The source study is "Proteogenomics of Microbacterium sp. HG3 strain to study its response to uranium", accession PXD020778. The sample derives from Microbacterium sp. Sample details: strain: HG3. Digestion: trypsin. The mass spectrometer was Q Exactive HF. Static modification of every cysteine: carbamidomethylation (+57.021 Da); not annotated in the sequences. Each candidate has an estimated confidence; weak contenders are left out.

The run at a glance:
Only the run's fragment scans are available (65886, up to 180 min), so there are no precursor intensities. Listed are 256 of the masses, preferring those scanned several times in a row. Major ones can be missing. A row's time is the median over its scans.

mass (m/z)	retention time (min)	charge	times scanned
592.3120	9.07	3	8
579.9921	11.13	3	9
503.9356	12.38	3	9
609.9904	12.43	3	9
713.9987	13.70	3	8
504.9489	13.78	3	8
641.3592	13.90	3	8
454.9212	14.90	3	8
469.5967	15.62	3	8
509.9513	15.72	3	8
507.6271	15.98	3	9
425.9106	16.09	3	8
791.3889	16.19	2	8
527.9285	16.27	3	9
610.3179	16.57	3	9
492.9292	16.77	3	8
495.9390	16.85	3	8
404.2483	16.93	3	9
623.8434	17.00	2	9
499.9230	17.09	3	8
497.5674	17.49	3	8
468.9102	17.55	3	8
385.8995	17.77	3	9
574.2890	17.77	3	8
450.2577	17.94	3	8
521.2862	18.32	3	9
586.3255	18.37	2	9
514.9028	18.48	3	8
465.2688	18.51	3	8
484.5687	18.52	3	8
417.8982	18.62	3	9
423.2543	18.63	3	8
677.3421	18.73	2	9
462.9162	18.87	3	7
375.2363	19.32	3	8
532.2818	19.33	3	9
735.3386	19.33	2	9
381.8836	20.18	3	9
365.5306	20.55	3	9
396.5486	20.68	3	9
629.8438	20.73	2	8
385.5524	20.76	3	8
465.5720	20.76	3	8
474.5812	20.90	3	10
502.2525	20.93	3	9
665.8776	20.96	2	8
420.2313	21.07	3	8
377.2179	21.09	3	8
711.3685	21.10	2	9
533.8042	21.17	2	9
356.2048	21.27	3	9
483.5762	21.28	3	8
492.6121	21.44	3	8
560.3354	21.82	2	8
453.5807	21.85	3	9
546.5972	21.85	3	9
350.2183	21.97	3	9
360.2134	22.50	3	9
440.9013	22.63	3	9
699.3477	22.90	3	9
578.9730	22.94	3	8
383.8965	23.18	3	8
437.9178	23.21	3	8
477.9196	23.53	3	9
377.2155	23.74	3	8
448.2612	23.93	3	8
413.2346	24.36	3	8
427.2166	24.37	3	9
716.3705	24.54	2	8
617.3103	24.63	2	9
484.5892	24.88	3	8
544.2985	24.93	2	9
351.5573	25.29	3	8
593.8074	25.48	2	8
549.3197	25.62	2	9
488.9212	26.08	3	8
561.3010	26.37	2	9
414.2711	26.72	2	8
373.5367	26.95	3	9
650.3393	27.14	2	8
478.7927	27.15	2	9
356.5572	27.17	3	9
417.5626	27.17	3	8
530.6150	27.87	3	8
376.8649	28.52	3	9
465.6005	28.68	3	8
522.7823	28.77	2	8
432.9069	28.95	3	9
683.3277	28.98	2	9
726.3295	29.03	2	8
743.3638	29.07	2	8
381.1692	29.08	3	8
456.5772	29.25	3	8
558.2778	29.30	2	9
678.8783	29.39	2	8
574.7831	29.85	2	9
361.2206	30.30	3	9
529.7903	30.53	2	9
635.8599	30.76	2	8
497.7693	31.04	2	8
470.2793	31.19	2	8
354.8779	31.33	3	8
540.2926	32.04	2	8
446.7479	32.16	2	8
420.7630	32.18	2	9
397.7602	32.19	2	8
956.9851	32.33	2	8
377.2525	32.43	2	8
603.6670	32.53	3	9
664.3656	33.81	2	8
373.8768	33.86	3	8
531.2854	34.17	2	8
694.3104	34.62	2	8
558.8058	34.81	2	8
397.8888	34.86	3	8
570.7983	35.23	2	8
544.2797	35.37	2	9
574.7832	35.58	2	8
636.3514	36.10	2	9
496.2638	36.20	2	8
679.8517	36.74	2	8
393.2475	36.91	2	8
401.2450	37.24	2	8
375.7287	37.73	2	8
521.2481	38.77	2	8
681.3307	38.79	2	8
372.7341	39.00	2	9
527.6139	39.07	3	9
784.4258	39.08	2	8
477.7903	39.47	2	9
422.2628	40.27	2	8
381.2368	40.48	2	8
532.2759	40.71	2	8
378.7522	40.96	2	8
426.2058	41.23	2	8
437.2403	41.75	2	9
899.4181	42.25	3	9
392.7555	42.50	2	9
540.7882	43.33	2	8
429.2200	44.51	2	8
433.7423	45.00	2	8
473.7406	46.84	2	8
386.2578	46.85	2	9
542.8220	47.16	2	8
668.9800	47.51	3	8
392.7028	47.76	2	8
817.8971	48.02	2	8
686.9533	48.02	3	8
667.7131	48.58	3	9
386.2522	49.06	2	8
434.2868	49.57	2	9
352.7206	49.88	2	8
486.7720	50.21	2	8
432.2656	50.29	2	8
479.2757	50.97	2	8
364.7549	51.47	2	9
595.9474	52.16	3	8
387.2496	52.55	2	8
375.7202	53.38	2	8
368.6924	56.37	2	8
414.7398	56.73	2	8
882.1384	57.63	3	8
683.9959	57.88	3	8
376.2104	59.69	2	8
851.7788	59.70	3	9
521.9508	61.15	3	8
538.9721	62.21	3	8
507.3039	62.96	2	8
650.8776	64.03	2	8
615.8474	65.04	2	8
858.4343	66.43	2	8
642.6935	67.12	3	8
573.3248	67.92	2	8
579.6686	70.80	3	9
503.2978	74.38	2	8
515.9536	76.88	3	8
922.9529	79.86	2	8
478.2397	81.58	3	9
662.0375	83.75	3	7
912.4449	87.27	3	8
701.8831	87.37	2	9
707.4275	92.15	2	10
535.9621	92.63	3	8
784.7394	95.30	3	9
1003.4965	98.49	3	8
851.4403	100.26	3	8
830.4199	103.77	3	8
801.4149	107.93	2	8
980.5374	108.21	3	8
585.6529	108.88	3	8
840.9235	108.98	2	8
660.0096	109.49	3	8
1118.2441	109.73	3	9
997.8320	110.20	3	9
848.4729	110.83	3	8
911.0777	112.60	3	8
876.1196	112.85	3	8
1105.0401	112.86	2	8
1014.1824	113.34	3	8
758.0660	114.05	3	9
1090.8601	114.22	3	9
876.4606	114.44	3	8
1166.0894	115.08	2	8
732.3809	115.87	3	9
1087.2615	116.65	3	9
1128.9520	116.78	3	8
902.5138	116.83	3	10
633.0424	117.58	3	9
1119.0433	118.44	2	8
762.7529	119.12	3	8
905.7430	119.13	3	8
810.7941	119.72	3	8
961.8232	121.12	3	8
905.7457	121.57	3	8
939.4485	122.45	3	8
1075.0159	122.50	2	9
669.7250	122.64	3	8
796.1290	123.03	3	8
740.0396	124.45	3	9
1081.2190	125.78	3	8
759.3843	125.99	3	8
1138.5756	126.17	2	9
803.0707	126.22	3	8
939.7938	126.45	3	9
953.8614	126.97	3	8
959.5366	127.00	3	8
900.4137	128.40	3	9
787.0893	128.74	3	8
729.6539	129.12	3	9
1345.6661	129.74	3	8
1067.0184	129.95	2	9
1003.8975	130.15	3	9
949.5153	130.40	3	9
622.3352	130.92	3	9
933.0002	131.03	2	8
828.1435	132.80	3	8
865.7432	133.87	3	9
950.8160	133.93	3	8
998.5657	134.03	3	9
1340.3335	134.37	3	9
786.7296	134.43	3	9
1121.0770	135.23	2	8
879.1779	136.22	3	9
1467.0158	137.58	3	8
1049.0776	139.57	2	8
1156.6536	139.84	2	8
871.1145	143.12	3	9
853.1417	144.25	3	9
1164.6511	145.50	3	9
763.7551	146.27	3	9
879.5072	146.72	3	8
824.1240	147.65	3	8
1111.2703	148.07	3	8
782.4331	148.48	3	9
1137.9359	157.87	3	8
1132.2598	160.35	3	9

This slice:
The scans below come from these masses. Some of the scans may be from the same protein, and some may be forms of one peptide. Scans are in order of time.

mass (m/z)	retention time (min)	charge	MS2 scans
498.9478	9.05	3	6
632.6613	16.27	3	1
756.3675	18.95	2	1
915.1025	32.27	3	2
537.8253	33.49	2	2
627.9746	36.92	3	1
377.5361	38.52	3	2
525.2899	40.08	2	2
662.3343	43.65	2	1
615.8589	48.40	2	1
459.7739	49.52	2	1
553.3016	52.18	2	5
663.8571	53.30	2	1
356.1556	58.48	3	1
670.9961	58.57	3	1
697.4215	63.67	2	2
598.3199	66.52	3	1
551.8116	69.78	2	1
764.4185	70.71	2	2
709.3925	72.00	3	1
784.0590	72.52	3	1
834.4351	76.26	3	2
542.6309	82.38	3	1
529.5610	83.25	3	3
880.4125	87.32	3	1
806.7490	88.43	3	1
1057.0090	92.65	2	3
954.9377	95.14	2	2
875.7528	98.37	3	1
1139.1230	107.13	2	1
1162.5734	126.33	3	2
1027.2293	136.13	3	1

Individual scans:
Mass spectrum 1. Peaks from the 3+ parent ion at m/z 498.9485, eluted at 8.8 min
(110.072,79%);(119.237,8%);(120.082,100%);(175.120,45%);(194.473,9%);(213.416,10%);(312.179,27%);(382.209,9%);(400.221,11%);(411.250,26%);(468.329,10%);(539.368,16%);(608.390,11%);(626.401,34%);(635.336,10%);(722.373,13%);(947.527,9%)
Possible peptides:
1) RVIVASFSSHVHR, 0.99
From: Ribonuclease J (NMQ05_10300, A0ACD4B1R2, Microbacterium maritypicum)
Labelled peaks:
(110.072,79%) (imm. H);(119.237,8%) (n/a);(120.082,100%) (imm. F);(175.120,45%) (y1);(194.473,9%) (n/a);(213.416,10%) (n/a);(312.179,27%) (y2);(382.209,9%) (n/a);(400.221,11%) (n/a);(411.250,26%) (y3);(468.329,10%) (b4);(539.368,16%) (b5);(608.390,11%) (b6-H2O);(626.401,34%) (b6);(635.336,10%) (y5);(722.373,13%) (y6);(947.527,9%) (b9)

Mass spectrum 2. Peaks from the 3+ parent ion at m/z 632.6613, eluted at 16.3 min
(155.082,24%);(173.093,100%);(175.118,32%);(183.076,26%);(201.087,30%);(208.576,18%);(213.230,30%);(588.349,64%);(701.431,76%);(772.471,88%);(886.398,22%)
Possible peptides:
1) EASGNGVRDTHALSQVVR, 0.90
From: Ribonuclease J (NMQ05_10300, A0ACD4B1R2, Microbacterium maritypicum)
Labelled peaks:
(155.082,24%) (n/a);(173.093,100%) (a2);(175.118,32%) (y1);(183.076,26%) (b2-H2O);(201.087,30%) (b2);(208.576,18%) (n/a);(213.230,30%) (n/a);(588.349,64%) (y5);(701.431,76%) (y6);(772.471,88%) (y7);(886.398,22%) (b9)

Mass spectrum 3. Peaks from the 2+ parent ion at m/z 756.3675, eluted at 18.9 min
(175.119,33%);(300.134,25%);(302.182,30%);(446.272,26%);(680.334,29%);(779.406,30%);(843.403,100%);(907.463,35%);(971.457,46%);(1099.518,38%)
Possible peptides:
1) IGNQQQYM[Oxidation]SSLAR, 0.99
From: Transcriptional regulator (MLI01_27080, A0A4Y4BD37, Microbacterium maritypicum)
Labelled peaks:
(175.119,33%) (y1);(300.134,25%) (n/a);(302.182,30%) (n/a);(446.272,26%) (y4);(680.334,29%) (y6);(779.406,30%) (y7-CH4SO);(843.403,100%) (y7);(907.463,35%) (y8-CH4SO);(971.457,46%) (y8);(1099.518,38%) (y9)

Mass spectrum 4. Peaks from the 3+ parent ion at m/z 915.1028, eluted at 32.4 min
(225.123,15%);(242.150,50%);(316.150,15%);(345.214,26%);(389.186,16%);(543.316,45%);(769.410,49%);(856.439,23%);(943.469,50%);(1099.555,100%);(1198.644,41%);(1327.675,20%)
Possible peptides:
1) IQM[Oxidation]M[Oxidation]STGANHEALEVGVSSPEPTPTK, 0.90
From: Elongation factor 4 (lepA, A0AAJ5VDQ4, Microbacterium maritypicum)
Labelled peaks:
(225.123,15%) (b2-NH3);(242.150,50%) (b2);(316.150,15%) (n/a);(345.214,26%) (y3);(389.186,16%) (b3);(543.316,45%) (y5);(769.410,49%) (y7);(856.439,23%) (y8);(943.469,50%) (y9);(1099.555,100%) (y11);(1198.644,41%) (y12);(1327.675,20%) (y13)

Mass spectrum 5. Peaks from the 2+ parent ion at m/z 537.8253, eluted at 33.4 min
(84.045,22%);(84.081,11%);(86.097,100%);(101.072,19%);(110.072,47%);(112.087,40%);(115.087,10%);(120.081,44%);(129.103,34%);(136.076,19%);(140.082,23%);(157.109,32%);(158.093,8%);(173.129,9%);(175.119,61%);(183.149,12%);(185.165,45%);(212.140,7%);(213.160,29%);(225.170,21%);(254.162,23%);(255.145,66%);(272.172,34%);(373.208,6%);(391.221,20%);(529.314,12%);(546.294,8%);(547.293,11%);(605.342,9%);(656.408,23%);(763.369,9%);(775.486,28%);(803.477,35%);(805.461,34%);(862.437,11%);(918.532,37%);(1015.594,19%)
Possible peptides:
1) RITVVSFPR, 0.99
From: Transcriptional regulator (MLI01_27080, A0A4Y4BD37, Microbacterium maritypicum)
Labelled peaks:
(84.045,22%) (n/a);(84.081,11%) (n/a);(86.097,100%) (imm. L/I);(101.072,19%) (n/a);(110.072,47%) (n/a);(112.087,40%) (imm. R-NH3);(115.087,10%) (n/a);(120.081,44%) (imm. F);(129.103,34%) (n/a);(136.076,19%) (n/a);(140.082,23%) (n/a);(157.109,32%) (y1-H2O);(158.093,8%) (y1-NH3);(173.129,9%) (n/a);(175.119,61%) (y1);(183.149,12%) (n/a);(185.165,45%) (n/a);(212.140,7%) (n/a);(213.160,29%) (n/a);(225.170,21%) (n/a);(254.162,23%) (y2-H2O);(255.145,66%) (y2-NH3);(272.172,34%) (y2);(373.208,6%) (n/a);(391.221,20%) (n/a);(529.314,12%) (p-NH3++);(546.294,8%) (n/a);(547.293,11%) (n/a);(605.342,9%) (y5);(656.408,23%) (b6);(763.369,9%) (n/a);(775.486,28%) (a7);(803.477,35%) (b7);(805.461,34%) (y7);(862.437,11%) (n/a);(918.532,37%) (y8);(1015.594,19%) (n/a)

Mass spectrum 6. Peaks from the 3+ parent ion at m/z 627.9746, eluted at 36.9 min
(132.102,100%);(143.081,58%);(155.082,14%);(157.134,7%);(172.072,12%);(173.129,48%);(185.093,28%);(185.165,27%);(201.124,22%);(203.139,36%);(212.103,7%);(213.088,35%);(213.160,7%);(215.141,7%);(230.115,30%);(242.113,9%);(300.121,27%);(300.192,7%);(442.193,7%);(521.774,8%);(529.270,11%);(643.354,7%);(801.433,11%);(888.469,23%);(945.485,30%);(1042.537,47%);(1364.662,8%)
Possible peptides:
1) AASPDPEKHFAAAASNGGAL, 0.90
Labelled peaks:
(132.102,100%) (y1);(143.081,58%) (b2);(155.082,14%) (n/a);(157.134,7%) (n/a);(172.072,12%) (n/a);(173.129,48%) (n/a);(185.093,28%) (n/a);(185.165,27%) (n/a);(201.124,22%) (n/a);(203.139,36%) (y2);(212.103,7%) (b3-H2O);(213.088,35%) (n/a);(213.160,7%) (n/a);(215.141,7%) (n/a);(230.115,30%) (b3);(242.113,9%) (n/a);(300.121,27%) (internal SPD);(300.192,7%) (n/a);(442.193,7%) (b5);(521.774,8%) (n/a);(529.270,11%) (n/a);(643.354,7%) (n/a);(801.433,11%) (n/a);(888.469,23%) (n/a);(945.485,30%) (n/a);(1042.537,47%) (n/a);(1364.662,8%) (b14)

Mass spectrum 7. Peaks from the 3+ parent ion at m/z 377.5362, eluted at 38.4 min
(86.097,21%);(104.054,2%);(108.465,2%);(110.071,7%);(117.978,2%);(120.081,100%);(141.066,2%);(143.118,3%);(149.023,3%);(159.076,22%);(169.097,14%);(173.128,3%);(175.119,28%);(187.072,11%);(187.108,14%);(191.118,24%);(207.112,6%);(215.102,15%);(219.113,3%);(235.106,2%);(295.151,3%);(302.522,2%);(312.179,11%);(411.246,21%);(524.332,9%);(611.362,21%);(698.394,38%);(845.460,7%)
Possible peptides:
1) VDAFSSIVHR, 0.99
From: Elongation factor 4 (lepA, A0AAJ5VDQ4, Microbacterium maritypicum)
Labelled peaks:
(86.097,21%) (imm. L/I);(104.054,2%) (n/a);(108.465,2%) (n/a);(110.071,7%) (imm. H);(117.978,2%) (n/a);(120.081,100%) (imm. F);(141.066,2%) (n/a);(143.118,3%) (n/a);(149.023,3%) (n/a);(159.076,22%) (internal DA-CO);(169.097,14%) (n/a);(173.128,3%) (n/a);(175.119,28%) (y1);(187.072,11%) (internal DA);(187.108,14%) (a2);(191.118,24%) (internal AF-CO);(207.112,6%) (internal FS-CO);(215.102,15%) (b2);(219.113,3%) (internal AF);(235.106,2%) (internal FS);(295.151,3%) (y2-NH3);(302.522,2%) (n/a);(312.179,11%) (y2);(411.246,21%) (y3);(524.332,9%) (y4);(611.362,21%) (y5);(698.394,38%) (y6);(845.460,7%) (y7)

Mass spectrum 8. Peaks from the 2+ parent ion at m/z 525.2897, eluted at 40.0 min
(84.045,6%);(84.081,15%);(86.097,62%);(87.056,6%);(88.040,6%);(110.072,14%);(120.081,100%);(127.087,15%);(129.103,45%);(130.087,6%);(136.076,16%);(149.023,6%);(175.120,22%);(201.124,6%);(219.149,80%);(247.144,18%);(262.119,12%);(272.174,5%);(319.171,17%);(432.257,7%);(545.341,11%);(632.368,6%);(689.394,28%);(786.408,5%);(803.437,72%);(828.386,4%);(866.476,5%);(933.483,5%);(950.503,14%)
Possible peptides:
1) VFNGSLIGSR, 0.99
Labelled peaks:
(84.045,6%) (n/a);(84.081,15%) (n/a);(86.097,62%) (imm. L/I);(87.056,6%) (imm. N);(88.040,6%) (n/a);(110.072,14%) (n/a);(120.081,100%) (imm. F);(127.087,15%) (n/a);(129.103,45%) (n/a);(130.087,6%) (n/a);(136.076,16%) (n/a);(149.023,6%) (n/a);(175.120,22%) (y1);(201.124,6%) (internal SL);(219.149,80%) (a2);(247.144,18%) (b2);(262.119,12%) (internal FN);(272.174,5%) (n/a);(319.171,17%) (y3);(432.257,7%) (y4);(545.341,11%) (y5);(632.368,6%) (y6);(689.394,28%) (y7);(786.408,5%) (y8-NH3);(803.437,72%) (y8);(828.386,4%) (n/a);(866.476,5%) (n/a);(933.483,5%) (y9-NH3);(950.503,14%) (y9)

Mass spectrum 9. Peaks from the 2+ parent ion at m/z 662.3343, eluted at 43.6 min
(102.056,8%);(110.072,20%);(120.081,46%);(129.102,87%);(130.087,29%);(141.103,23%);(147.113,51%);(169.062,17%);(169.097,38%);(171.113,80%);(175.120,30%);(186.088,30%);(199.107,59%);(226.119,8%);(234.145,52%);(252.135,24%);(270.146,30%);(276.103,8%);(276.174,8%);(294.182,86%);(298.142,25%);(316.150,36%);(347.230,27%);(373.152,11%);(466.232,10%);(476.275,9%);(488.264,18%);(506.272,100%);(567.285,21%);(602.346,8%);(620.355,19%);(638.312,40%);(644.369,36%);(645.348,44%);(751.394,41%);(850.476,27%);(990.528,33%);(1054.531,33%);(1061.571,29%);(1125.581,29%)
Possible peptides:
1) TPAGM[Oxidation]VLATGDFK, 0.99
From: Ribonuclease J (NMQ05_10300, A0ACD4B1R2, Microbacterium maritypicum)
Labelled peaks:
(102.056,8%) (n/a);(110.072,20%) (n/a);(120.081,46%) (imm. F);(129.102,87%) (y1-H2O);(130.087,29%) (y1-NH3);(141.103,23%) (internal PA-CO);(147.113,51%) (y1);(169.062,17%) (n/a);(169.097,38%) (internal PA);(171.113,80%) (a2);(175.120,30%) (n/a);(186.088,30%) (n/a);(199.107,59%) (b2);(226.119,8%) (internal PAG);(234.145,52%) (n/a);(252.135,24%) (b3-H2O);(270.146,30%) (b3);(276.103,8%) (internal AGM[Oxidation]);(276.174,8%) (y2-H2O);(294.182,86%) (y2);(298.142,25%) (n/a);(316.150,36%) (n/a);(347.230,27%) (n/a);(373.152,11%) (n/a);(466.232,10%) (y4);(476.275,9%) (n/a);(488.264,18%) (n/a);(506.272,100%) (n/a);(567.285,21%) (y5);(602.346,8%) (n/a);(620.355,19%) (n/a);(638.312,40%) (y6);(644.369,36%) (n/a);(645.348,44%) (n/a);(751.394,41%) (y7);(850.476,27%) (y8);(990.528,33%) (y10-CH4SO);(1054.531,33%) (y10);(1061.571,29%) (y11-CH4SO);(1125.581,29%) (y11)

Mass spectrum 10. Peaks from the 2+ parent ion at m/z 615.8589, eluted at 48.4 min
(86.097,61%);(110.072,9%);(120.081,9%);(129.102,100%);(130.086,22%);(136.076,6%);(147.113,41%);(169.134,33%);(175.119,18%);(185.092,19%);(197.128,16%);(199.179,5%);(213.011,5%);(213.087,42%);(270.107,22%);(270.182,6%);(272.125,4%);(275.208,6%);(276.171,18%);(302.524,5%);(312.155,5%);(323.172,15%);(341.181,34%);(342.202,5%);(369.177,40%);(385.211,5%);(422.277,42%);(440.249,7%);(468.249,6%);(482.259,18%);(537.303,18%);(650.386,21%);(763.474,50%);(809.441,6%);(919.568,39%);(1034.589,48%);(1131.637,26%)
Possible peptides:
1) VPDGVLIDFKK, 0.99
From: Ribonuclease J (NMQ05_10300, A0ACD4B1R2, Microbacterium maritypicum)
Labelled peaks:
(86.097,61%) (imm. L/I);(110.072,9%) (n/a);(120.081,9%) (imm. F);(129.102,100%) (y1-H2O);(130.086,22%) (y1-NH3);(136.076,6%) (n/a);(147.113,41%) (y1);(169.134,33%) (a2);(175.119,18%) (n/a);(185.092,19%) (internal PD-CO);(197.128,16%) (b2);(199.179,5%) (n/a);(213.011,5%) (n/a);(213.087,42%) (internal PD);(270.107,22%) (internal PDG);(270.182,6%) (internal GVL);(272.125,4%) (internal DGV);(275.208,6%) (y2);(276.171,18%) (internal FK);(302.524,5%) (n/a);(312.155,5%) (b3);(323.172,15%) (n/a);(341.181,34%) (a4);(342.202,5%) (internal LID);(369.177,40%) (b4);(385.211,5%) (internal DGVL);(422.277,42%) (y3);(440.249,7%) (a5);(468.249,6%) (b5);(482.259,18%) (internal PDGVL);(537.303,18%) (y4);(650.386,21%) (y5);(763.474,50%) (y6);(809.441,6%) (b8);(919.568,39%) (y8);(1034.589,48%) (y9);(1131.637,26%) (y10)

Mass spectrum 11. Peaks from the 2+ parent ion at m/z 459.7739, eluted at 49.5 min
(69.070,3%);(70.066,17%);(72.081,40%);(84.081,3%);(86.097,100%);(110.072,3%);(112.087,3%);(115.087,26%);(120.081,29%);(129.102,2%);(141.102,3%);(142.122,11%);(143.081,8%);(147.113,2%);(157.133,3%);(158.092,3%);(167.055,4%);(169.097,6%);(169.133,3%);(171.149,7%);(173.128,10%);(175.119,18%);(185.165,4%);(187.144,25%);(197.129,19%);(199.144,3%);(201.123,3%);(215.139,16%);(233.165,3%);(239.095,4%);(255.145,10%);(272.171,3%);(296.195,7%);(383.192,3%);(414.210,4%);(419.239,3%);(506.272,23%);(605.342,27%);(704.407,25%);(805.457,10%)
Against scan 5, the neutral mass is about 156.10 Da lighter. The peaks in common include that scan's y1, y2, y5 and y7.
Possible peptides:
1) ITVVSFPR, 0.99
From: Transcriptional regulator (MLI01_27080, A0A4Y4BD37, Microbacterium maritypicum)
Labelled peaks:
(69.070,3%) (n/a);(70.066,17%) (imm. P);(72.081,40%) (imm. V);(84.081,3%) (n/a);(86.097,100%) (imm. L/I);(110.072,3%) (n/a);(112.087,3%) (imm. R-NH3);(115.087,26%) (n/a);(120.081,29%) (imm. F);(129.102,2%) (n/a);(141.102,3%) (n/a);(142.122,11%) (n/a);(143.081,8%) (n/a);(147.113,2%) (n/a);(157.133,3%) (n/a);(158.092,3%) (y1-NH3);(167.055,4%) (n/a);(169.097,6%) (n/a);(169.133,3%) (n/a);(171.149,7%) (internal VV-CO);(173.128,10%) (internal TV-CO);(175.119,18%) (y1);(185.165,4%) (n/a);(187.144,25%) (a2);(197.129,19%) (b2-H2O);(199.144,3%) (internal VV);(201.123,3%) (internal TV);(215.139,16%) (b2);(233.165,3%) (n/a);(239.095,4%) (n/a);(255.145,10%) (y2-NH3);(272.171,3%) (y2);(296.195,7%) (b3-H2O);(383.192,3%) (n/a);(414.210,4%) (n/a);(419.239,3%) (y3);(506.272,23%) (y4);(605.342,27%) (y5);(704.407,25%) (y6);(805.457,10%) (y7)

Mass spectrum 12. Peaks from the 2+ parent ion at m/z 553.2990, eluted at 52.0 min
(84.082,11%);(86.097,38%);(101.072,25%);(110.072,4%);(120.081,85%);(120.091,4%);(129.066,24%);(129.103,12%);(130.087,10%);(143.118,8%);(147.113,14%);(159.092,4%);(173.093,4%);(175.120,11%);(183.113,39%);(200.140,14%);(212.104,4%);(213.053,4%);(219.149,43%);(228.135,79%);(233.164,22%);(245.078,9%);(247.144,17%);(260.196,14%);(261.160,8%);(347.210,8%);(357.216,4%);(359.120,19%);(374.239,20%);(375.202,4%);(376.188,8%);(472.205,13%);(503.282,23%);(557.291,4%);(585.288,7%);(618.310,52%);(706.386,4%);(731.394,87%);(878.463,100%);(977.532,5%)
Possible peptides:
1) GAVFLDENLK, 0.99
From: Uncharacterized protein (F6W70_12215, A0AAD3X0R4, Microbacterium maritypicum)
Labelled peaks:
(84.082,11%) (imm. K-NH3);(86.097,38%) (imm. L/I);(101.072,25%) (a2);(110.072,4%) (n/a);(120.081,85%) (imm. F);(120.091,4%) (n/a);(129.066,24%) (b2);(129.103,12%) (y1-H2O);(130.087,10%) (y1-NH3);(143.118,8%) (n/a);(147.113,14%) (y1);(159.092,4%) (n/a);(173.093,4%) (n/a);(175.120,11%) (n/a);(183.113,39%) (n/a);(200.140,14%) (a3);(212.104,4%) (n/a);(213.053,4%) (n/a);(219.149,43%) (internal VF-CO);(228.135,79%) (b3);(233.164,22%) (internal FL-CO);(245.078,9%) (internal DE);(247.144,17%) (internal VF);(260.196,14%) (y2);(261.160,8%) (internal FL);(347.210,8%) (a4);(357.216,4%) (y3-NH3);(359.120,19%) (internal DEN);(374.239,20%) (y3);(375.202,4%) (b4);(376.188,8%) (internal FLD);(472.205,13%) (internal LDEN);(503.282,23%) (y4);(557.291,4%) (n/a);(585.288,7%) (n/a);(618.310,52%) (y5);(706.386,4%) (n/a);(731.394,87%) (y6);(878.463,100%) (y7);(977.532,5%) (y8)

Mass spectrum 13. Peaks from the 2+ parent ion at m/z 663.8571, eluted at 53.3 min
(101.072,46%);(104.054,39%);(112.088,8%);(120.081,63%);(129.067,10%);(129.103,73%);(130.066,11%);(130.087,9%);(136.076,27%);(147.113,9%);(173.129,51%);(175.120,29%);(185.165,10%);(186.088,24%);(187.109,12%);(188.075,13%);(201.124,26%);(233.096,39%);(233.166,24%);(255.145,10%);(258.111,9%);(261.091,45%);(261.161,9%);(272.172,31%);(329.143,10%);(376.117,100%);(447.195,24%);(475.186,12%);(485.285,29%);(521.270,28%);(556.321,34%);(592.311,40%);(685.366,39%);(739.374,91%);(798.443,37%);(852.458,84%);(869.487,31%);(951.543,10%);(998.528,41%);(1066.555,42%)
Possible peptides:
1) SLQEALEAGGVPR, 0.99
Labelled peaks:
(101.072,46%) (imm. Q);(104.054,39%) (n/a);(112.088,8%) (imm. R-NH3);(120.081,63%) (n/a);(129.067,10%) (n/a);(129.103,73%) (n/a);(130.066,11%) (n/a);(130.087,9%) (n/a);(136.076,27%) (n/a);(147.113,9%) (n/a);(173.129,51%) (a2);(175.120,29%) (y1);(185.165,10%) (n/a);(186.088,24%) (internal AGG);(187.109,12%) (n/a);(188.075,13%) (n/a);(201.124,26%) (b2);(233.096,39%) (n/a);(233.166,24%) (n/a);(255.145,10%) (y2-NH3);(258.111,9%) (internal EAG);(261.091,45%) (n/a);(261.161,9%) (n/a);(272.172,31%) (y2);(329.143,10%) (internal QEA);(376.117,100%) (n/a);(447.195,24%) (n/a);(475.186,12%) (n/a);(485.285,29%) (y5);(521.270,28%) (n/a);(556.321,34%) (y6);(592.311,40%) (n/a);(685.366,39%) (y7);(739.374,91%) (n/a);(798.443,37%) (y8);(852.458,84%) (y9-NH3);(869.487,31%) (y9);(951.543,10%) (n/a);(998.528,41%) (y10);(1066.555,42%) (n/a)
Likely also present: MEDVIFAGTSTR/2 at m/z 663.82, with b2 = 261.091 | b3 = 376.117 | b4 = 475.186 | y5 = 521.270 | y6 = 592.311 | y7 = 739.374 | y10 = 1066.555

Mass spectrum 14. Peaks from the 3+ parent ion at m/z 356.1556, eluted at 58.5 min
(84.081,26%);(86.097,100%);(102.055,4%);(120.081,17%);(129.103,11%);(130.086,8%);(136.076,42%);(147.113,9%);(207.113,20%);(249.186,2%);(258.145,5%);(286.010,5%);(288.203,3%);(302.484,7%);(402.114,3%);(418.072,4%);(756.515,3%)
Possible peptides:
1) TTPSDTTTEN, 0.60
Labelled peaks:
(84.081,26%) (n/a);(86.097,100%) (n/a);(102.055,4%) (imm. E);(120.081,17%) (n/a);(129.103,11%) (n/a);(130.086,8%) (n/a);(136.076,42%) (n/a);(147.113,9%) (n/a);(207.113,20%) (n/a);(249.186,2%) (n/a);(258.145,5%) (n/a);(286.010,5%) (n/a);(288.203,3%) (n/a);(302.484,7%) (n/a);(402.114,3%) (n/a);(418.072,4%) (n/a);(756.515,3%) (n/a)

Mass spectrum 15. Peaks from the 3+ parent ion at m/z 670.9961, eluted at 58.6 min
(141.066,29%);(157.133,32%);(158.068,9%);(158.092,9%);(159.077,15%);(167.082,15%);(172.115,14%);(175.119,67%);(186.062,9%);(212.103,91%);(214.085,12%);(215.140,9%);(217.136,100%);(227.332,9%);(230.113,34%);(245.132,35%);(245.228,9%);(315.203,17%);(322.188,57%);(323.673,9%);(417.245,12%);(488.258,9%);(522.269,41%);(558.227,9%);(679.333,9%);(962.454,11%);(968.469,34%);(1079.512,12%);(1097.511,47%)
Possible peptides:
1) ASAIFM[Oxidation]QAGRPDLDAEFR, 0.90
From: Uncharacterized protein (F6W70_12215, A0AAD3X0R4, Microbacterium maritypicum)
Labelled peaks:
(141.066,29%) (b2-H2O);(157.133,32%) (n/a);(158.068,9%) (n/a);(158.092,9%) (y1-NH3);(159.077,15%) (b2);(167.082,15%) (n/a);(172.115,14%) (n/a);(175.119,67%) (y1);(186.062,9%) (n/a);(212.103,91%) (b3-H2O);(214.085,12%) (n/a);(215.140,9%) (n/a);(217.136,100%) (n/a);(227.332,9%) (n/a);(230.113,34%) (b3);(245.132,35%) (n/a);(245.228,9%) (n/a);(315.203,17%) (n/a);(322.188,57%) (y2);(323.673,9%) (n/a);(417.245,12%) (n/a);(488.258,9%) (n/a);(522.269,41%) (y4);(558.227,9%) (n/a);(679.333,9%) (b13-NH3++);(962.454,11%) (y8);(968.469,34%) (n/a);(1079.512,12%) (n/a);(1097.511,47%) (n/a)

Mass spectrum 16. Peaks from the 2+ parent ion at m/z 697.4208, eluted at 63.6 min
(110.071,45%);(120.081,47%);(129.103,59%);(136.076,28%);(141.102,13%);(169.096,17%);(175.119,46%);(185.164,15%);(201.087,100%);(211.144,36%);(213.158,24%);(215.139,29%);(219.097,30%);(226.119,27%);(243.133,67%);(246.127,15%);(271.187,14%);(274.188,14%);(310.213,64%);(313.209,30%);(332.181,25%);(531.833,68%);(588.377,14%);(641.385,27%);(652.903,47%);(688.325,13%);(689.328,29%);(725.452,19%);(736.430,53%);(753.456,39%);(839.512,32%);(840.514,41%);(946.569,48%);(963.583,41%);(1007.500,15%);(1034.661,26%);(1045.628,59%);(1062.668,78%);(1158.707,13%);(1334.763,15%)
Possible peptides:
1) RRPMIVPLVIEA, 0.99
From: Ribonuclease J (NMQ05_10300, A0ACD4B1R2, Microbacterium maritypicum)
Labelled peaks:
(110.071,45%) (n/a);(120.081,47%) (n/a);(129.103,59%) (n/a);(136.076,28%) (n/a);(141.102,13%) (n/a);(169.096,17%) (n/a);(175.119,46%) (n/a);(185.164,15%) (internal IV-CO);(201.087,100%) (y2-H2O);(211.144,36%) (internal PL);(213.158,24%) (internal IV);(215.139,29%) (internal IE-CO);(219.097,30%) (y2);(226.119,27%) (n/a);(243.133,67%) (internal IE);(246.127,15%) (n/a);(271.187,14%) (n/a);(274.188,14%) (n/a);(310.213,64%) (internal IVP);(313.209,30%) (b2);(332.181,25%) (y3);(531.833,68%) (b9++);(588.377,14%) (b10++);(641.385,27%) (y6);(652.903,47%) (b11++);(688.325,13%) (n/a);(689.328,29%) (n/a);(725.452,19%) (n/a);(736.430,53%) (b6-NH3);(753.456,39%) (b6);(839.512,32%) (n/a);(840.514,41%) (n/a);(946.569,48%) (b8-NH3);(963.583,41%) (b8);(1007.500,15%) (n/a);(1034.661,26%) (a9);(1045.628,59%) (b9-NH3);(1062.668,78%) (b9);(1158.707,13%) (b10-NH3);(1334.763,15%) (n/a)

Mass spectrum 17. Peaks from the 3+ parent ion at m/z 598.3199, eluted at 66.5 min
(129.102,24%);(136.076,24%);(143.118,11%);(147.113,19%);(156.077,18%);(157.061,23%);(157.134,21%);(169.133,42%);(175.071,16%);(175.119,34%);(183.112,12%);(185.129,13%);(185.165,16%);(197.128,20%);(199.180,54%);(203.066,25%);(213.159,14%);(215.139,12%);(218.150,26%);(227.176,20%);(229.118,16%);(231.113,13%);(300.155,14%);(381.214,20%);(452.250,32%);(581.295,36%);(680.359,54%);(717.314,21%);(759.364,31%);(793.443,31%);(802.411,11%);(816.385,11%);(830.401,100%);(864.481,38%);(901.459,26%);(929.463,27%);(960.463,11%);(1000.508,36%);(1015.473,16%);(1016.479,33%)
Possible peptides:
1) LTGRSDEAVALVEAYAK, 0.99
Labelled peaks:
(129.102,24%) (y1-H2O);(136.076,24%) (imm. Y);(143.118,11%) (n/a);(147.113,19%) (y1);(156.077,18%) (n/a);(157.061,23%) (n/a);(157.134,21%) (internal AL-CO);(169.133,42%) (n/a);(175.071,16%) (internal SD-CO);(175.119,34%) (n/a);(183.112,12%) (n/a);(185.129,13%) (internal AL);(185.165,16%) (internal LV-CO);(197.128,20%) (b2-H2O);(199.180,54%) (n/a);(203.066,25%) (internal SD);(213.159,14%) (internal LV);(215.139,12%) (b2);(218.150,26%) (y2);(227.176,20%) (n/a);(229.118,16%) (internal VE);(231.113,13%) (n/a);(300.155,14%) (internal EAV);(381.214,20%) (y3);(452.250,32%) (y4);(581.295,36%) (y5);(680.359,54%) (y6);(717.314,21%) (n/a);(759.364,31%) (b7);(793.443,31%) (y7);(802.411,11%) (a8);(816.385,11%) (n/a);(830.401,100%) (b8);(864.481,38%) (y8);(901.459,26%) (n/a);(929.463,27%) (b9);(960.463,11%) (n/a);(1000.508,36%) (b10);(1015.473,16%) (n/a);(1016.479,33%) (n/a)

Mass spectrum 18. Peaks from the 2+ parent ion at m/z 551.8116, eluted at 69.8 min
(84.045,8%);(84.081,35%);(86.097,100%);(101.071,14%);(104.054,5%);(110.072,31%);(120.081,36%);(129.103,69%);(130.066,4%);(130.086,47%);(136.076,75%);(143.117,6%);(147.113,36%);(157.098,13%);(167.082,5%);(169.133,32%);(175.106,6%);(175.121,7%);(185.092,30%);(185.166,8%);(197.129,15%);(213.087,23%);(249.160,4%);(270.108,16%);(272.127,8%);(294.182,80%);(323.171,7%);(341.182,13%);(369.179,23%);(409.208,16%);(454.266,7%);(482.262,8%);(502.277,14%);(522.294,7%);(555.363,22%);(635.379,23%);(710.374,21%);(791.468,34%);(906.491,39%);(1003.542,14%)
Compared with scan 10, this peptide measures about 128.09 Da lighter. Recurring here: scan 10's b2, b4 and y1. Shifted by that mass: scan 10's y3 to 294.182 (y2 here), y4 to 409.208 (y3 here), y5 to 522.294 (y4 here), y6 to 635.379 (y5 here), y8 to 791.468 (y7 here).
Possible peptides:
1) VPDGVLIDFK, 0.99
From: Ribonuclease J (NMQ05_10300, A0ACD4B1R2, Microbacterium maritypicum)
Labelled peaks:
(84.045,8%) (n/a);(84.081,35%) (imm. K-NH3);(86.097,100%) (imm. L/I);(101.071,14%) (n/a);(104.054,5%) (n/a);(110.072,31%) (n/a);(120.081,36%) (imm. F);(129.103,69%) (y1-H2O);(130.066,4%) (n/a);(130.086,47%) (y1-NH3);(136.076,75%) (n/a);(143.117,6%) (n/a);(147.113,36%) (y1);(157.098,13%) (internal GV);(167.082,5%) (n/a);(169.133,32%) (a2);(175.106,6%) (n/a);(175.121,7%) (n/a);(185.092,30%) (internal PD-CO);(185.166,8%) (n/a);(197.129,15%) (b2);(213.087,23%) (internal PD);(249.160,4%) (n/a);(270.108,16%) (internal PDG);(272.127,8%) (internal DGV);(294.182,80%) (y2);(323.171,7%) (n/a);(341.182,13%) (a4);(369.179,23%) (b4);(409.208,16%) (y3);(454.266,7%) (n/a);(482.262,8%) (internal PDGVL);(502.277,14%) (y9++);(522.294,7%) (y4);(555.363,22%) (n/a);(635.379,23%) (y5);(710.374,21%) (n/a);(791.468,34%) (y7);(906.491,39%) (y8);(1003.542,14%) (y9)

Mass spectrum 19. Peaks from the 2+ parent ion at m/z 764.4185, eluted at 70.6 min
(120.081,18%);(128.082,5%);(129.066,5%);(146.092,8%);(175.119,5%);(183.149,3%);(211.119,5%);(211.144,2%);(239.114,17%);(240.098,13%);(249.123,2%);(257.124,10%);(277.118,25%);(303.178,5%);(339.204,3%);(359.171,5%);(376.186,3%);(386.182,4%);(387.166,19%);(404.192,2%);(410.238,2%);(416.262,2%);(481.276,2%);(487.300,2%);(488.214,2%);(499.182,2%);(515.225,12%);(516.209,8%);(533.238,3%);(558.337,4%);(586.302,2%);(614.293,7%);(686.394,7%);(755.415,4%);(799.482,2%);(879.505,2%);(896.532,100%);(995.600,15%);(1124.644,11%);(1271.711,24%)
Possible peptides:
1) QQFEVPIQAAIGAR, 0.99
From: Elongation factor 4 (lepA, A0AAJ5VDQ4, Microbacterium maritypicum)
Labelled peaks:
(120.081,18%) (imm. F);(128.082,5%) (n/a);(129.066,5%) (internal GA);(146.092,8%) (n/a);(175.119,5%) (y1);(183.149,3%) (internal PI-CO);(211.119,5%) (n/a);(211.144,2%) (internal PI);(239.114,17%) (b2-H2O);(240.098,13%) (b2-NH3);(249.123,2%) (internal FE-CO);(257.124,10%) (b2);(277.118,25%) (internal FE);(303.178,5%) (y3);(339.204,3%) (internal PIQ);(359.171,5%) (n/a);(376.186,3%) (internal FEV);(386.182,4%) (b3-H2O);(387.166,19%) (b3-NH3);(404.192,2%) (b3);(410.238,2%) (internal PIQA);(416.262,2%) (y4);(481.276,2%) (internal PIQAA);(487.300,2%) (y5);(488.214,2%) (n/a);(499.182,2%) (n/a);(515.225,12%) (b4-H2O);(516.209,8%) (b4-NH3);(533.238,3%) (b4);(558.337,4%) (y6);(586.302,2%) (n/a);(614.293,7%) (b5-H2O);(686.394,7%) (y7);(755.415,4%) (p-H2O++);(799.482,2%) (y8);(879.505,2%) (y9-NH3);(896.532,100%) (y9);(995.600,15%) (y10);(1124.644,11%) (y11);(1271.711,24%) (y12)

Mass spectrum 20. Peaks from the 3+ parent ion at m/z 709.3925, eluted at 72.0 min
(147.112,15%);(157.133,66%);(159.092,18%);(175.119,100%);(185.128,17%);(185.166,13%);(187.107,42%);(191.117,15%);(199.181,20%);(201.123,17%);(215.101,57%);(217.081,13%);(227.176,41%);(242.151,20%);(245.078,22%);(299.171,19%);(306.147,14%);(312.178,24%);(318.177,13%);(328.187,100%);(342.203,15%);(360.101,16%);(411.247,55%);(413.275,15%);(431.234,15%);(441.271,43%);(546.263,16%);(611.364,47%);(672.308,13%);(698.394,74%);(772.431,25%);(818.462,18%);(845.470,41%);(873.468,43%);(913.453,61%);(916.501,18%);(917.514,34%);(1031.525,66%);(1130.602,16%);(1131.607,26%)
Compared with scan 7, this peptide measures about 995.57 Da heavier. Recurring here: that scan's b2, y1, y2, y3, y5, y6 and y7.
Possible peptides:
1) VDILLQGEKVDAFSSIVHR, 0.99
From: Elongation factor 4 (lepA, A0AAJ5VDQ4, Microbacterium maritypicum)
Labelled peaks:
(147.112,15%) (n/a);(157.133,66%) (n/a);(159.092,18%) (n/a);(175.119,100%) (y1);(185.128,17%) (n/a);(185.166,13%) (n/a);(187.107,42%) (a2);(191.117,15%) (n/a);(199.181,20%) (internal IL-CO);(201.123,17%) (internal SI);(215.101,57%) (b2);(217.081,13%) (n/a);(227.176,41%) (internal IL);(242.151,20%) (internal LQ);(245.078,22%) (n/a);(299.171,19%) (internal LQG);(306.147,14%) (internal AFS);(312.178,24%) (y2);(318.177,13%) (n/a);(328.187,100%) (b3);(342.203,15%) (internal DIL);(360.101,16%) (n/a);(411.247,55%) (y3);(413.275,15%) (a4);(431.234,15%) (n/a);(441.271,43%) (b4);(546.263,16%) (n/a);(611.364,47%) (y5);(672.308,13%) (n/a);(698.394,74%) (y6);(772.431,25%) (n/a);(818.462,18%) (n/a);(845.470,41%) (y7);(873.468,43%) (n/a);(913.453,61%) (n/a);(916.501,18%) (y8);(917.514,34%) (n/a);(1031.525,66%) (y9);(1130.602,16%) (y10);(1131.607,26%) (n/a)

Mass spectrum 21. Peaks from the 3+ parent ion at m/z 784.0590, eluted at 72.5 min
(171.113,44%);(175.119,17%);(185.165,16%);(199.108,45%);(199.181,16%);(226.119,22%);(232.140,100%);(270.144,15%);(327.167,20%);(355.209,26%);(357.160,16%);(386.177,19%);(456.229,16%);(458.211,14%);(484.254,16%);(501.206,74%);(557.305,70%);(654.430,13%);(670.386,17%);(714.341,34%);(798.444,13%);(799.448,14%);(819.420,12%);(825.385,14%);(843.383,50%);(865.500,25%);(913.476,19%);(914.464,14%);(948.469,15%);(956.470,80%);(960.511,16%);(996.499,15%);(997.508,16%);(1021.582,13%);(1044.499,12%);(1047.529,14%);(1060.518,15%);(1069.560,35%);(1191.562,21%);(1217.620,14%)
Possible peptides:
1) TPAGMVLATGDFKM[Oxidation]DQLPLDGR at M+1, 0.90
2) TPAGM[Oxidation]VLATGDFKMDQLPLDGR at M+1, 0.10
The fragments leave the site open.
From: Ribonuclease J (NMQ05_10300, A0ACD4B1R2, Microbacterium maritypicum)
Labelled peaks (first sequence):
(171.113,44%) (a2);(175.119,17%) (y1);(185.165,16%) (n/a);(199.108,45%) (b2);(199.181,16%) (n/a);(226.119,22%) (internal PAG);(232.140,100%) (y2);(270.144,15%) (b3);(327.167,20%) (b4);(355.209,26%) (n/a);(357.160,16%) (internal PAGM);(386.177,19%) (n/a);(456.229,16%) (internal PAGMV);(458.211,14%) (b5);(484.254,16%) (n/a);(501.206,74%) (n/a);(557.305,70%) (y5);(654.430,13%) (n/a);(670.386,17%) (y6);(714.341,34%) (n/a);(798.444,13%) (y7);(799.448,14%) (y7 13C);(819.420,12%) (n/a);(825.385,14%) (n/a);(843.383,50%) (n/a);(865.500,25%) (n/a);(913.476,19%) (y8);(914.464,14%) (n/a);(948.469,15%) (n/a);(956.470,80%) (n/a);(960.511,16%) (n/a);(996.499,15%) (n/a);(997.508,16%) (n/a);(1021.582,13%) (n/a);(1044.499,12%) (n/a);(1047.529,14%) (n/a);(1060.518,15%) (y9);(1069.560,35%) (n/a);(1191.562,21%) (n/a);(1217.620,14%) (n/a)

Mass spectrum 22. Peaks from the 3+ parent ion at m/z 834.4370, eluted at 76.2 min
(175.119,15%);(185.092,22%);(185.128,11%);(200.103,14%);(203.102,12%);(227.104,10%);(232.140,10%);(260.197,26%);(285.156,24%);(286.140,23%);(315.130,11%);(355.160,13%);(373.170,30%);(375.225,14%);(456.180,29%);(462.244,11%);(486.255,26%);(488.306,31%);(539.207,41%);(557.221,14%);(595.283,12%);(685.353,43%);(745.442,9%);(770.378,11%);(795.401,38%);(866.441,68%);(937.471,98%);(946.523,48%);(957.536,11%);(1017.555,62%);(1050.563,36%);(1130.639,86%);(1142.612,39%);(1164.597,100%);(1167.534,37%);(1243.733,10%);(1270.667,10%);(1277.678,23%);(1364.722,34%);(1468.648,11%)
Possible peptides:
1) LAQDTGVPEEN[Deamidated]TIIASNGTVIDLK at M+2, 0.65
2) LAQDTGVPEENTIIASNGTVIDLK at M+3, 0.25
Deamidation and a 13C precursor both add about 1 Da.
From: Ribonuclease J (NMQ05_10300, A0ACD4B1R2, Microbacterium maritypicum)
Labelled peaks (first sequence):
(175.119,15%) (n/a);(185.092,22%) (n/a);(185.128,11%) (b2);(200.103,14%) (n/a);(203.102,12%) (n/a);(227.104,10%) (n/a);(232.140,10%) (n/a);(260.197,26%) (y2);(285.156,24%) (n/a);(286.140,23%) (n/a);(315.130,11%) (internal AQD);(355.160,13%) (n/a);(373.170,30%) (internal DTGV);(375.225,14%) (y3);(456.180,29%) (n/a);(462.244,11%) (n/a);(486.255,26%) (n/a);(488.306,31%) (y4);(539.207,41%) (n/a);(557.221,14%) (n/a);(595.283,12%) (n/a);(685.353,43%) (b7);(745.442,9%) (y7);(770.378,11%) (n/a);(795.401,38%) (n/a);(866.441,68%) (n/a);(937.471,98%) (n/a);(946.523,48%) (y9);(957.536,11%) (n/a);(1017.555,62%) (y10);(1050.563,36%) (n/a);(1130.639,86%) (y11);(1142.612,39%) (n/a);(1164.597,100%) (n/a);(1167.534,37%) (n/a);(1243.733,10%) (y12);(1270.667,10%) (n/a);(1277.678,23%) (n/a);(1364.722,34%) (n/a);(1468.648,11%) (n/a)

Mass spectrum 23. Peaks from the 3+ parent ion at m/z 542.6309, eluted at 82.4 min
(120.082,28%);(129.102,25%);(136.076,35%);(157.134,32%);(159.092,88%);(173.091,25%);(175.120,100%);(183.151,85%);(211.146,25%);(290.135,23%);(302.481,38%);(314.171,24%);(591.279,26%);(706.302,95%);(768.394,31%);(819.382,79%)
Possible peptides:
1) LAELVAPLIDDETAR, 0.90
Labelled peaks:
(120.082,28%) (n/a);(129.102,25%) (n/a);(136.076,35%) (n/a);(157.134,32%) (a2);(159.092,88%) (n/a);(173.091,25%) (internal TA);(175.120,100%) (y1);(183.151,85%) (internal PL-CO);(211.146,25%) (internal PL);(290.135,23%) (n/a);(302.481,38%) (n/a);(314.171,24%) (b3);(591.279,26%) (y5);(706.302,95%) (y6);(768.394,31%) (n/a);(819.382,79%) (y7)

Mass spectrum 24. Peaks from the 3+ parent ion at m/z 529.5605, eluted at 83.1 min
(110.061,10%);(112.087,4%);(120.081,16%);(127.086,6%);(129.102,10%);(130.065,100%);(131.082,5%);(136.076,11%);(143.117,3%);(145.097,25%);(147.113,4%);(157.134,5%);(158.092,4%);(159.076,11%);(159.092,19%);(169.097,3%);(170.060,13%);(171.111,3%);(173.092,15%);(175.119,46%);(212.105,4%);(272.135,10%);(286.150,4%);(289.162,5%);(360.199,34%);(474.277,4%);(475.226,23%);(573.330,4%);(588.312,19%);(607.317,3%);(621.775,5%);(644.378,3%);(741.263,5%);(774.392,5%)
Possible peptides: unassigned

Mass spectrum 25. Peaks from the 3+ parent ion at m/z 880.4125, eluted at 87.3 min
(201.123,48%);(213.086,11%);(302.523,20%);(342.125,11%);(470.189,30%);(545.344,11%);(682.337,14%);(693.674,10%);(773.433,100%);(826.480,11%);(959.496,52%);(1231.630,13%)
Possible peptides:
1) DLPDEQIVYM[Oxidation]STGSQGEPMAVLSR, 0.60
From: Ribonuclease J (NMQ05_10300, A0ACD4B1R2, Microbacterium maritypicum), if the peptide is right
Labelled peaks:
(201.123,48%) (a2);(213.086,11%) (internal PD);(302.523,20%) (n/a);(342.125,11%) (n/a);(470.189,30%) (internal PDEQ);(545.344,11%) (y5);(682.337,14%) (internal PDEQIV);(693.674,10%) (n/a);(773.433,100%) (y7);(826.480,11%) (n/a);(959.496,52%) (y9);(1231.630,13%) (y12)

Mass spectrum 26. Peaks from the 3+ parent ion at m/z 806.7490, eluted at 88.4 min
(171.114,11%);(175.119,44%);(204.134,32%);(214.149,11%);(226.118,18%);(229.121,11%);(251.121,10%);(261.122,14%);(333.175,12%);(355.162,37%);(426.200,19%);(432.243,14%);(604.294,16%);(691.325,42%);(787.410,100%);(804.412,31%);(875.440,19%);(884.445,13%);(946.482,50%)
Possible peptides:
1) M[Oxidation]VGRVEVPQEAFIAALSGDVEGK, 0.90
From: Elongation factor 4 (lepA, A0AAJ5VDQ4, Microbacterium maritypicum)
Labelled peaks:
(171.114,11%) (n/a);(175.119,44%) (n/a);(204.134,32%) (y2);(214.149,11%) (n/a);(226.118,18%) (internal PQ);(229.121,11%) (n/a);(251.121,10%) (n/a);(261.122,14%) (n/a);(333.175,12%) (y3);(355.162,37%) (internal PQE);(426.200,19%) (internal PQEA);(432.243,14%) (y4);(604.294,16%) (y6);(691.325,42%) (y7);(787.410,100%) (b7);(804.412,31%) (y8);(875.440,19%) (y9);(884.445,13%) (n/a);(946.482,50%) (y10)

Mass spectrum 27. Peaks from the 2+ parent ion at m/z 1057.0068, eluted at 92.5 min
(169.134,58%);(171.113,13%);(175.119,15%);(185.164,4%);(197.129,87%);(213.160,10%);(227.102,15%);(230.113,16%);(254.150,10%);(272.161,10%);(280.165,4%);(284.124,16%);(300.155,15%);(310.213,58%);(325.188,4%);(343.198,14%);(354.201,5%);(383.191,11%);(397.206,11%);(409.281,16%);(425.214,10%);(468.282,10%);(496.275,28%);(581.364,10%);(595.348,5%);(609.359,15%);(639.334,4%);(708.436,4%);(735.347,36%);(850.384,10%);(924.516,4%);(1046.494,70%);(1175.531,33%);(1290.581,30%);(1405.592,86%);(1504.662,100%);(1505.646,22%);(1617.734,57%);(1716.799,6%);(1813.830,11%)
Possible peptides:
1) LGEPVIVDDEPVDYFSYR, 0.99
Labelled peaks:
(169.134,58%) (internal PV-CO);(171.113,13%) (b2);(175.119,15%) (y1);(185.164,4%) (internal VI-CO);(197.129,87%) (internal PV);(213.160,10%) (internal VI);(227.102,15%) (internal EP);(230.113,16%) (n/a);(254.150,10%) (n/a);(272.161,10%) (a3);(280.165,4%) (n/a);(284.124,16%) (internal GEP);(300.155,15%) (b3);(310.213,58%) (internal PVI);(325.188,4%) (n/a);(343.198,14%) (n/a);(354.201,5%) (n/a);(383.191,11%) (internal GEPV);(397.206,11%) (b4);(409.281,16%) (internal PVIV);(425.214,10%) (y3);(468.282,10%) (a5);(496.275,28%) (b5);(581.364,10%) (a6);(595.348,5%) (n/a);(609.359,15%) (b6);(639.334,4%) (internal PVIVDD);(708.436,4%) (b7);(735.347,36%) (y5);(850.384,10%) (y6);(924.516,4%) (n/a);(1046.494,70%) (y8);(1175.531,33%) (y9);(1290.581,30%) (y10);(1405.592,86%) (y11);(1504.662,100%) (y12);(1505.646,22%) (n/a);(1617.734,57%) (y13);(1716.799,6%) (y14);(1813.830,11%) (n/a)

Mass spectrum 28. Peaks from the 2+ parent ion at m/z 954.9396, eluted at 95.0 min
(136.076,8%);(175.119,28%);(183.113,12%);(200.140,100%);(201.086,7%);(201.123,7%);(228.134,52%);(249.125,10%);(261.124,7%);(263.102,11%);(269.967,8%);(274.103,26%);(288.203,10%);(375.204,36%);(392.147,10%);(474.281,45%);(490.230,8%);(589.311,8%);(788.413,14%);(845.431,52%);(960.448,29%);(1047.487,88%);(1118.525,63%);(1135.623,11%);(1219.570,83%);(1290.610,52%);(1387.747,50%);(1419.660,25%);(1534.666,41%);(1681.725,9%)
Possible peptides:
1) NLFDEATASDGGAADWLR, 0.99
Labelled peaks:
(136.076,8%) (n/a);(175.119,28%) (y1);(183.113,12%) (n/a);(200.140,100%) (a2);(201.086,7%) (internal EA);(201.123,7%) (n/a);(228.134,52%) (b2);(249.125,10%) (n/a);(261.124,7%) (n/a);(263.102,11%) (internal FD);(269.967,8%) (n/a);(274.103,26%) (internal ASD);(288.203,10%) (y2);(375.204,36%) (b3);(392.147,10%) (internal FDE);(474.281,45%) (y3);(490.230,8%) (b4);(589.311,8%) (y4);(788.413,14%) (y7);(845.431,52%) (y8);(960.448,29%) (y9);(1047.487,88%) (y10);(1118.525,63%) (y11);(1135.623,11%) (n/a);(1219.570,83%) (y12);(1290.610,52%) (y13);(1387.747,50%) (n/a);(1419.660,25%) (y14);(1534.666,41%) (y15);(1681.725,9%) (y16)

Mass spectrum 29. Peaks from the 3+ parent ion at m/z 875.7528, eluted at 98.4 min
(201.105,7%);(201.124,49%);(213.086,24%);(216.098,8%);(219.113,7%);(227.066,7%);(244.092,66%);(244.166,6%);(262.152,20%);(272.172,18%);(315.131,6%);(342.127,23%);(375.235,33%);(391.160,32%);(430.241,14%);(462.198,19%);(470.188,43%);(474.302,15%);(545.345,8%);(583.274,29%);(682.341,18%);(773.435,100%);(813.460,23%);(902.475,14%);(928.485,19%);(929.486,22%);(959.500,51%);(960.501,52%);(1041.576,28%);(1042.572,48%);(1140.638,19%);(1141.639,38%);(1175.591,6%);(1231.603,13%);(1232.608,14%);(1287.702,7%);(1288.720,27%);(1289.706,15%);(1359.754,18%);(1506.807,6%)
Possible peptides:
1) DLPDDKIVYM[Oxidation]STGSQGEPMAVLSR, 0.85
2) DLPDDQIVYM[Oxidation]STGSQGEPMAVLSR, 0.05
The fragments do not clearly separate these candidates.
From: a variant or close relative of Ribonuclease J (NMQ05_10300, A0ACD4B1R2, Microbacterium maritypicum)
Labelled peaks (first sequence):
(201.105,7%) (n/a);(201.124,49%) (a2);(213.086,24%) (n/a);(216.098,8%) (n/a);(219.113,7%) (n/a);(227.066,7%) (n/a);(244.092,66%) (n/a);(244.166,6%) (n/a);(262.152,20%) (y2);(272.172,18%) (n/a);(315.131,6%) (internal QGE);(342.127,23%) (n/a);(375.235,33%) (y3);(391.160,32%) (n/a);(430.241,14%) (n/a);(462.198,19%) (n/a);(470.188,43%) (n/a);(474.302,15%) (y4);(545.345,8%) (y5);(583.274,29%) (n/a);(682.341,18%) (n/a);(773.435,100%) (y7);(813.460,23%) (n/a);(902.475,14%) (y8);(928.485,19%) (n/a);(929.486,22%) (n/a);(959.500,51%) (y9);(960.501,52%) (y9 13C);(1041.576,28%) (n/a);(1042.572,48%) (n/a);(1140.638,19%) (n/a);(1141.639,38%) (n/a);(1175.591,6%) (n/a);(1231.603,13%) (y12);(1232.608,14%) (y12 13C);(1287.702,7%) (n/a);(1288.720,27%) (n/a);(1289.706,15%) (n/a);(1359.754,18%) (n/a);(1506.807,6%) (n/a)
Likely also present: DQFAFVLDGNVISAPR/2 at m/z 874.95, with b2 = 244.092 | y2 = 272.172 | b3 = 391.160 | y4 = 430.241 | b4 = 462.198 | y8 = 813.460 | y9 = 928.485 | y10 = 1041.576 | y11 = 1140.638 | y12 = 1287.702

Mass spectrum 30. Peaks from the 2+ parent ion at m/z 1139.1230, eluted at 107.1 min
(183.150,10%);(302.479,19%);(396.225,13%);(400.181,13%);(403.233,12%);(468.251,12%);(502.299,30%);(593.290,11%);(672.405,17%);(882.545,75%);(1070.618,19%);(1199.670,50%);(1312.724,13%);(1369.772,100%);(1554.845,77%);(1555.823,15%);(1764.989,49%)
Possible peptides:
1) ILGDNPLGQGLESTPLGIVREV, 0.90
Labelled peaks:
(183.150,10%) (n/a);(302.479,19%) (n/a);(396.225,13%) (internal PLGQ);(400.181,13%) (internal LGDN);(403.233,12%) (y3);(468.251,12%) (n/a);(502.299,30%) (y4);(593.290,11%) (b6-NH3);(672.405,17%) (y6);(882.545,75%) (y8);(1070.618,19%) (y10);(1199.670,50%) (y11);(1312.724,13%) (y12);(1369.772,100%) (y13);(1554.845,77%) (y15);(1555.823,15%) (n/a);(1764.989,49%) (y17)

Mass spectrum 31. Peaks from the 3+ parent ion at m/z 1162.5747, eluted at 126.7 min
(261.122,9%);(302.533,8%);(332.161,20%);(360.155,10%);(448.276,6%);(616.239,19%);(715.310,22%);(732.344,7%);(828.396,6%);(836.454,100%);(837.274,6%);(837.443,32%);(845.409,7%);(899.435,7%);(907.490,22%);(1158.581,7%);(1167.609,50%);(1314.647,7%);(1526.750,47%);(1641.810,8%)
Possible peptides: no reliable match
Seems to contain ions of: QFGGQDVLAELGTATENLNPDFPYAPGFSTLSK/3 at m/z 1162.24, with y4 = 448.276 | y8 = 836.454 | y9 = 907.490 | b11 = 1158.581 | y11 = 1167.609 | y14 = 1526.750

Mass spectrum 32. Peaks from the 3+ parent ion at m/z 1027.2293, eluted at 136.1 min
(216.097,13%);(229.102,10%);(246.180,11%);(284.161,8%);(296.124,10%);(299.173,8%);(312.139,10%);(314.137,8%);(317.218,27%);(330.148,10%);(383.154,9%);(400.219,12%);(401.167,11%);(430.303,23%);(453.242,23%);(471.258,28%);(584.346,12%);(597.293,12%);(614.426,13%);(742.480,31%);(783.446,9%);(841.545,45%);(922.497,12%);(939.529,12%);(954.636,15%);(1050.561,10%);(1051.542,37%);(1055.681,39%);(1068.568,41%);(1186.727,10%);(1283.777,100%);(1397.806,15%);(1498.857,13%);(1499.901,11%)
Possible peptides:
1) LANTAIQNLEPSESLTNPMTLVQIALAVK, 0.99
From: Transcriptional regulator (MLI01_27080, A0A4Y4BD37, Microbacterium maritypicum)
Labelled peaks:
(216.097,13%) (internal NT);(229.102,10%) (internal PM);(246.180,11%) (y2);(284.161,8%) (n/a);(296.124,10%) (internal EPS-H2O);(299.173,8%) (b3);(312.139,10%) (internal PMT-H2O);(314.137,8%) (internal EPS);(317.218,27%) (y3);(330.148,10%) (internal PMT);(383.154,9%) (n/a);(400.219,12%) (b4);(401.167,11%) (internal PSES);(430.303,23%) (y4);(453.242,23%) (b5-H2O);(471.258,28%) (b5);(584.346,12%) (b6);(597.293,12%) (n/a);(614.426,13%) (y6);(742.480,31%) (y7);(783.446,9%) (n/a);(841.545,45%) (y8);(922.497,12%) (b9-NH3);(939.529,12%) (b9);(954.636,15%) (y9);(1050.561,10%) (b10-H2O);(1051.542,37%) (b10-NH3);(1055.681,39%) (y10);(1068.568,41%) (b10);(1186.727,10%) (y11);(1283.777,100%) (y12);(1397.806,15%) (y13);(1498.857,13%) (y14);(1499.901,11%) (n/a)

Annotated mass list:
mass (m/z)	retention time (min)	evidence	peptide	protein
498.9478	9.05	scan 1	RVIVASFSSHVHR	Ribonuclease J (A0ACD4B1R2)
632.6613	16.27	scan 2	EASGNGVRDTHALSQVVR	Ribonuclease J (A0ACD4B1R2)
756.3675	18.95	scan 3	IGNQQQYM[Oxidation]SSLAR	Transcriptional regulator (A0A4Y4BD37)
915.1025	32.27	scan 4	IQM[Oxidation]M[Oxidation]STGANHEALEVGVSSPEPTPTK	lepA
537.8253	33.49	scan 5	RITVVSFPR	Transcriptional regulator (A0A4Y4BD37)
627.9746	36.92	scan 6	AASPDPEKHFAAAASNGGAL	-
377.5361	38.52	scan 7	VDAFSSIVHR	lepA
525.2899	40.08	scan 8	VFNGSLIGSR	-
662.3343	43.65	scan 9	TPAGM[Oxidation]VLATGDFK	Ribonuclease J (A0ACD4B1R2)
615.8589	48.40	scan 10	VPDGVLIDFKK	Ribonuclease J (A0ACD4B1R2)
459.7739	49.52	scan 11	ITVVSFPR	Transcriptional regulator (A0A4Y4BD37)
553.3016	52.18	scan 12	GAVFLDENLK	Uncharacterized protein (A0AAD3X0R4)
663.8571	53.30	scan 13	SLQEALEAGGVPR	-
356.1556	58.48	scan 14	TTPSDTTTEN (uncertain)	-
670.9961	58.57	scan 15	ASAIFM[Oxidation]QAGRPDLDAEFR	Uncharacterized protein (A0AAD3X0R4)
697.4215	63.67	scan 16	RRPMIVPLVIEA	Ribonuclease J (A0ACD4B1R2)
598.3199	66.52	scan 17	LTGRSDEAVALVEAYAK	-
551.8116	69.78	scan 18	VPDGVLIDFK	Ribonuclease J (A0ACD4B1R2)
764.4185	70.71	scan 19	QQFEVPIQAAIGAR	lepA
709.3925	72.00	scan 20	VDILLQGEKVDAFSSIVHR	lepA
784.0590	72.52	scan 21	TPAGMVLATGDFKM[Oxidation]DQLPLDGR at M+1 (site uncertain)	Ribonuclease J (A0ACD4B1R2)
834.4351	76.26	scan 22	LAQDTGVPEEN[Deamidated]TIIASNGTVIDLK at M+2 (uncertain)	Ribonuclease J (A0ACD4B1R2)
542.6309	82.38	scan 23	LAELVAPLIDDETAR	-
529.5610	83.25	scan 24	not assigned	-
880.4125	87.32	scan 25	DLPDEQIVYM[Oxidation]STGSQGEPMAVLSR (uncertain)	Ribonuclease J (A0ACD4B1R2), if the peptide is right
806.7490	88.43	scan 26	M[Oxidation]VGRVEVPQEAFIAALSGDVEGK	lepA
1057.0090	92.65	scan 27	LGEPVIVDDEPVDYFSYR	-
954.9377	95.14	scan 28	NLFDEATASDGGAADWLR	-
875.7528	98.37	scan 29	DLPDDKIVYM[Oxidation]STGSQGEPMAVLSR	a variant or close relative of Ribonuclease J (A0ACD4B1R2)
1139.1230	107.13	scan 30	ILGDNPLGQGLESTPLGIVREV	-
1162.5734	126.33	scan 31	not assigned	-
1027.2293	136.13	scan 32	LANTAIQNLEPSESLTNPMTLVQIALAVK	Transcriptional regulator (A0A4Y4BD37)

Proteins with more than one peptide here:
- Scans 1, 2, 9, 10, 16, 18, 21, 22 and 29: 9 peptides of Ribonuclease J (NMQ05_10300, A0ACD4B1R2, Microbacterium maritypicum) or of its close relatives. Scan 25 may belong here too.
- Scans 3, 5, 11 and 32: 4 peptides of Transcriptional regulator (MLI01_27080, A0A4Y4BD37, Microbacterium maritypicum). These scans cover residues 126-134, 252-264 and 281-309 of its 417 residues.
- Scans 4, 7, 19, 20 and 26: 5 peptides of Elongation factor 4 (lepA, A0AAJ5VDQ4, Microbacterium maritypicum). These scans cover residues 237-262, 498-516, 537-550 and 592-614 of its 617 residues.
- Scans 12 and 15: 2 peptides of Uncharacterized protein (F6W70_12215, A0AAD3X0R4, Microbacterium maritypicum). These scans cover residues 43-60 and 119-128 of its 225 residues.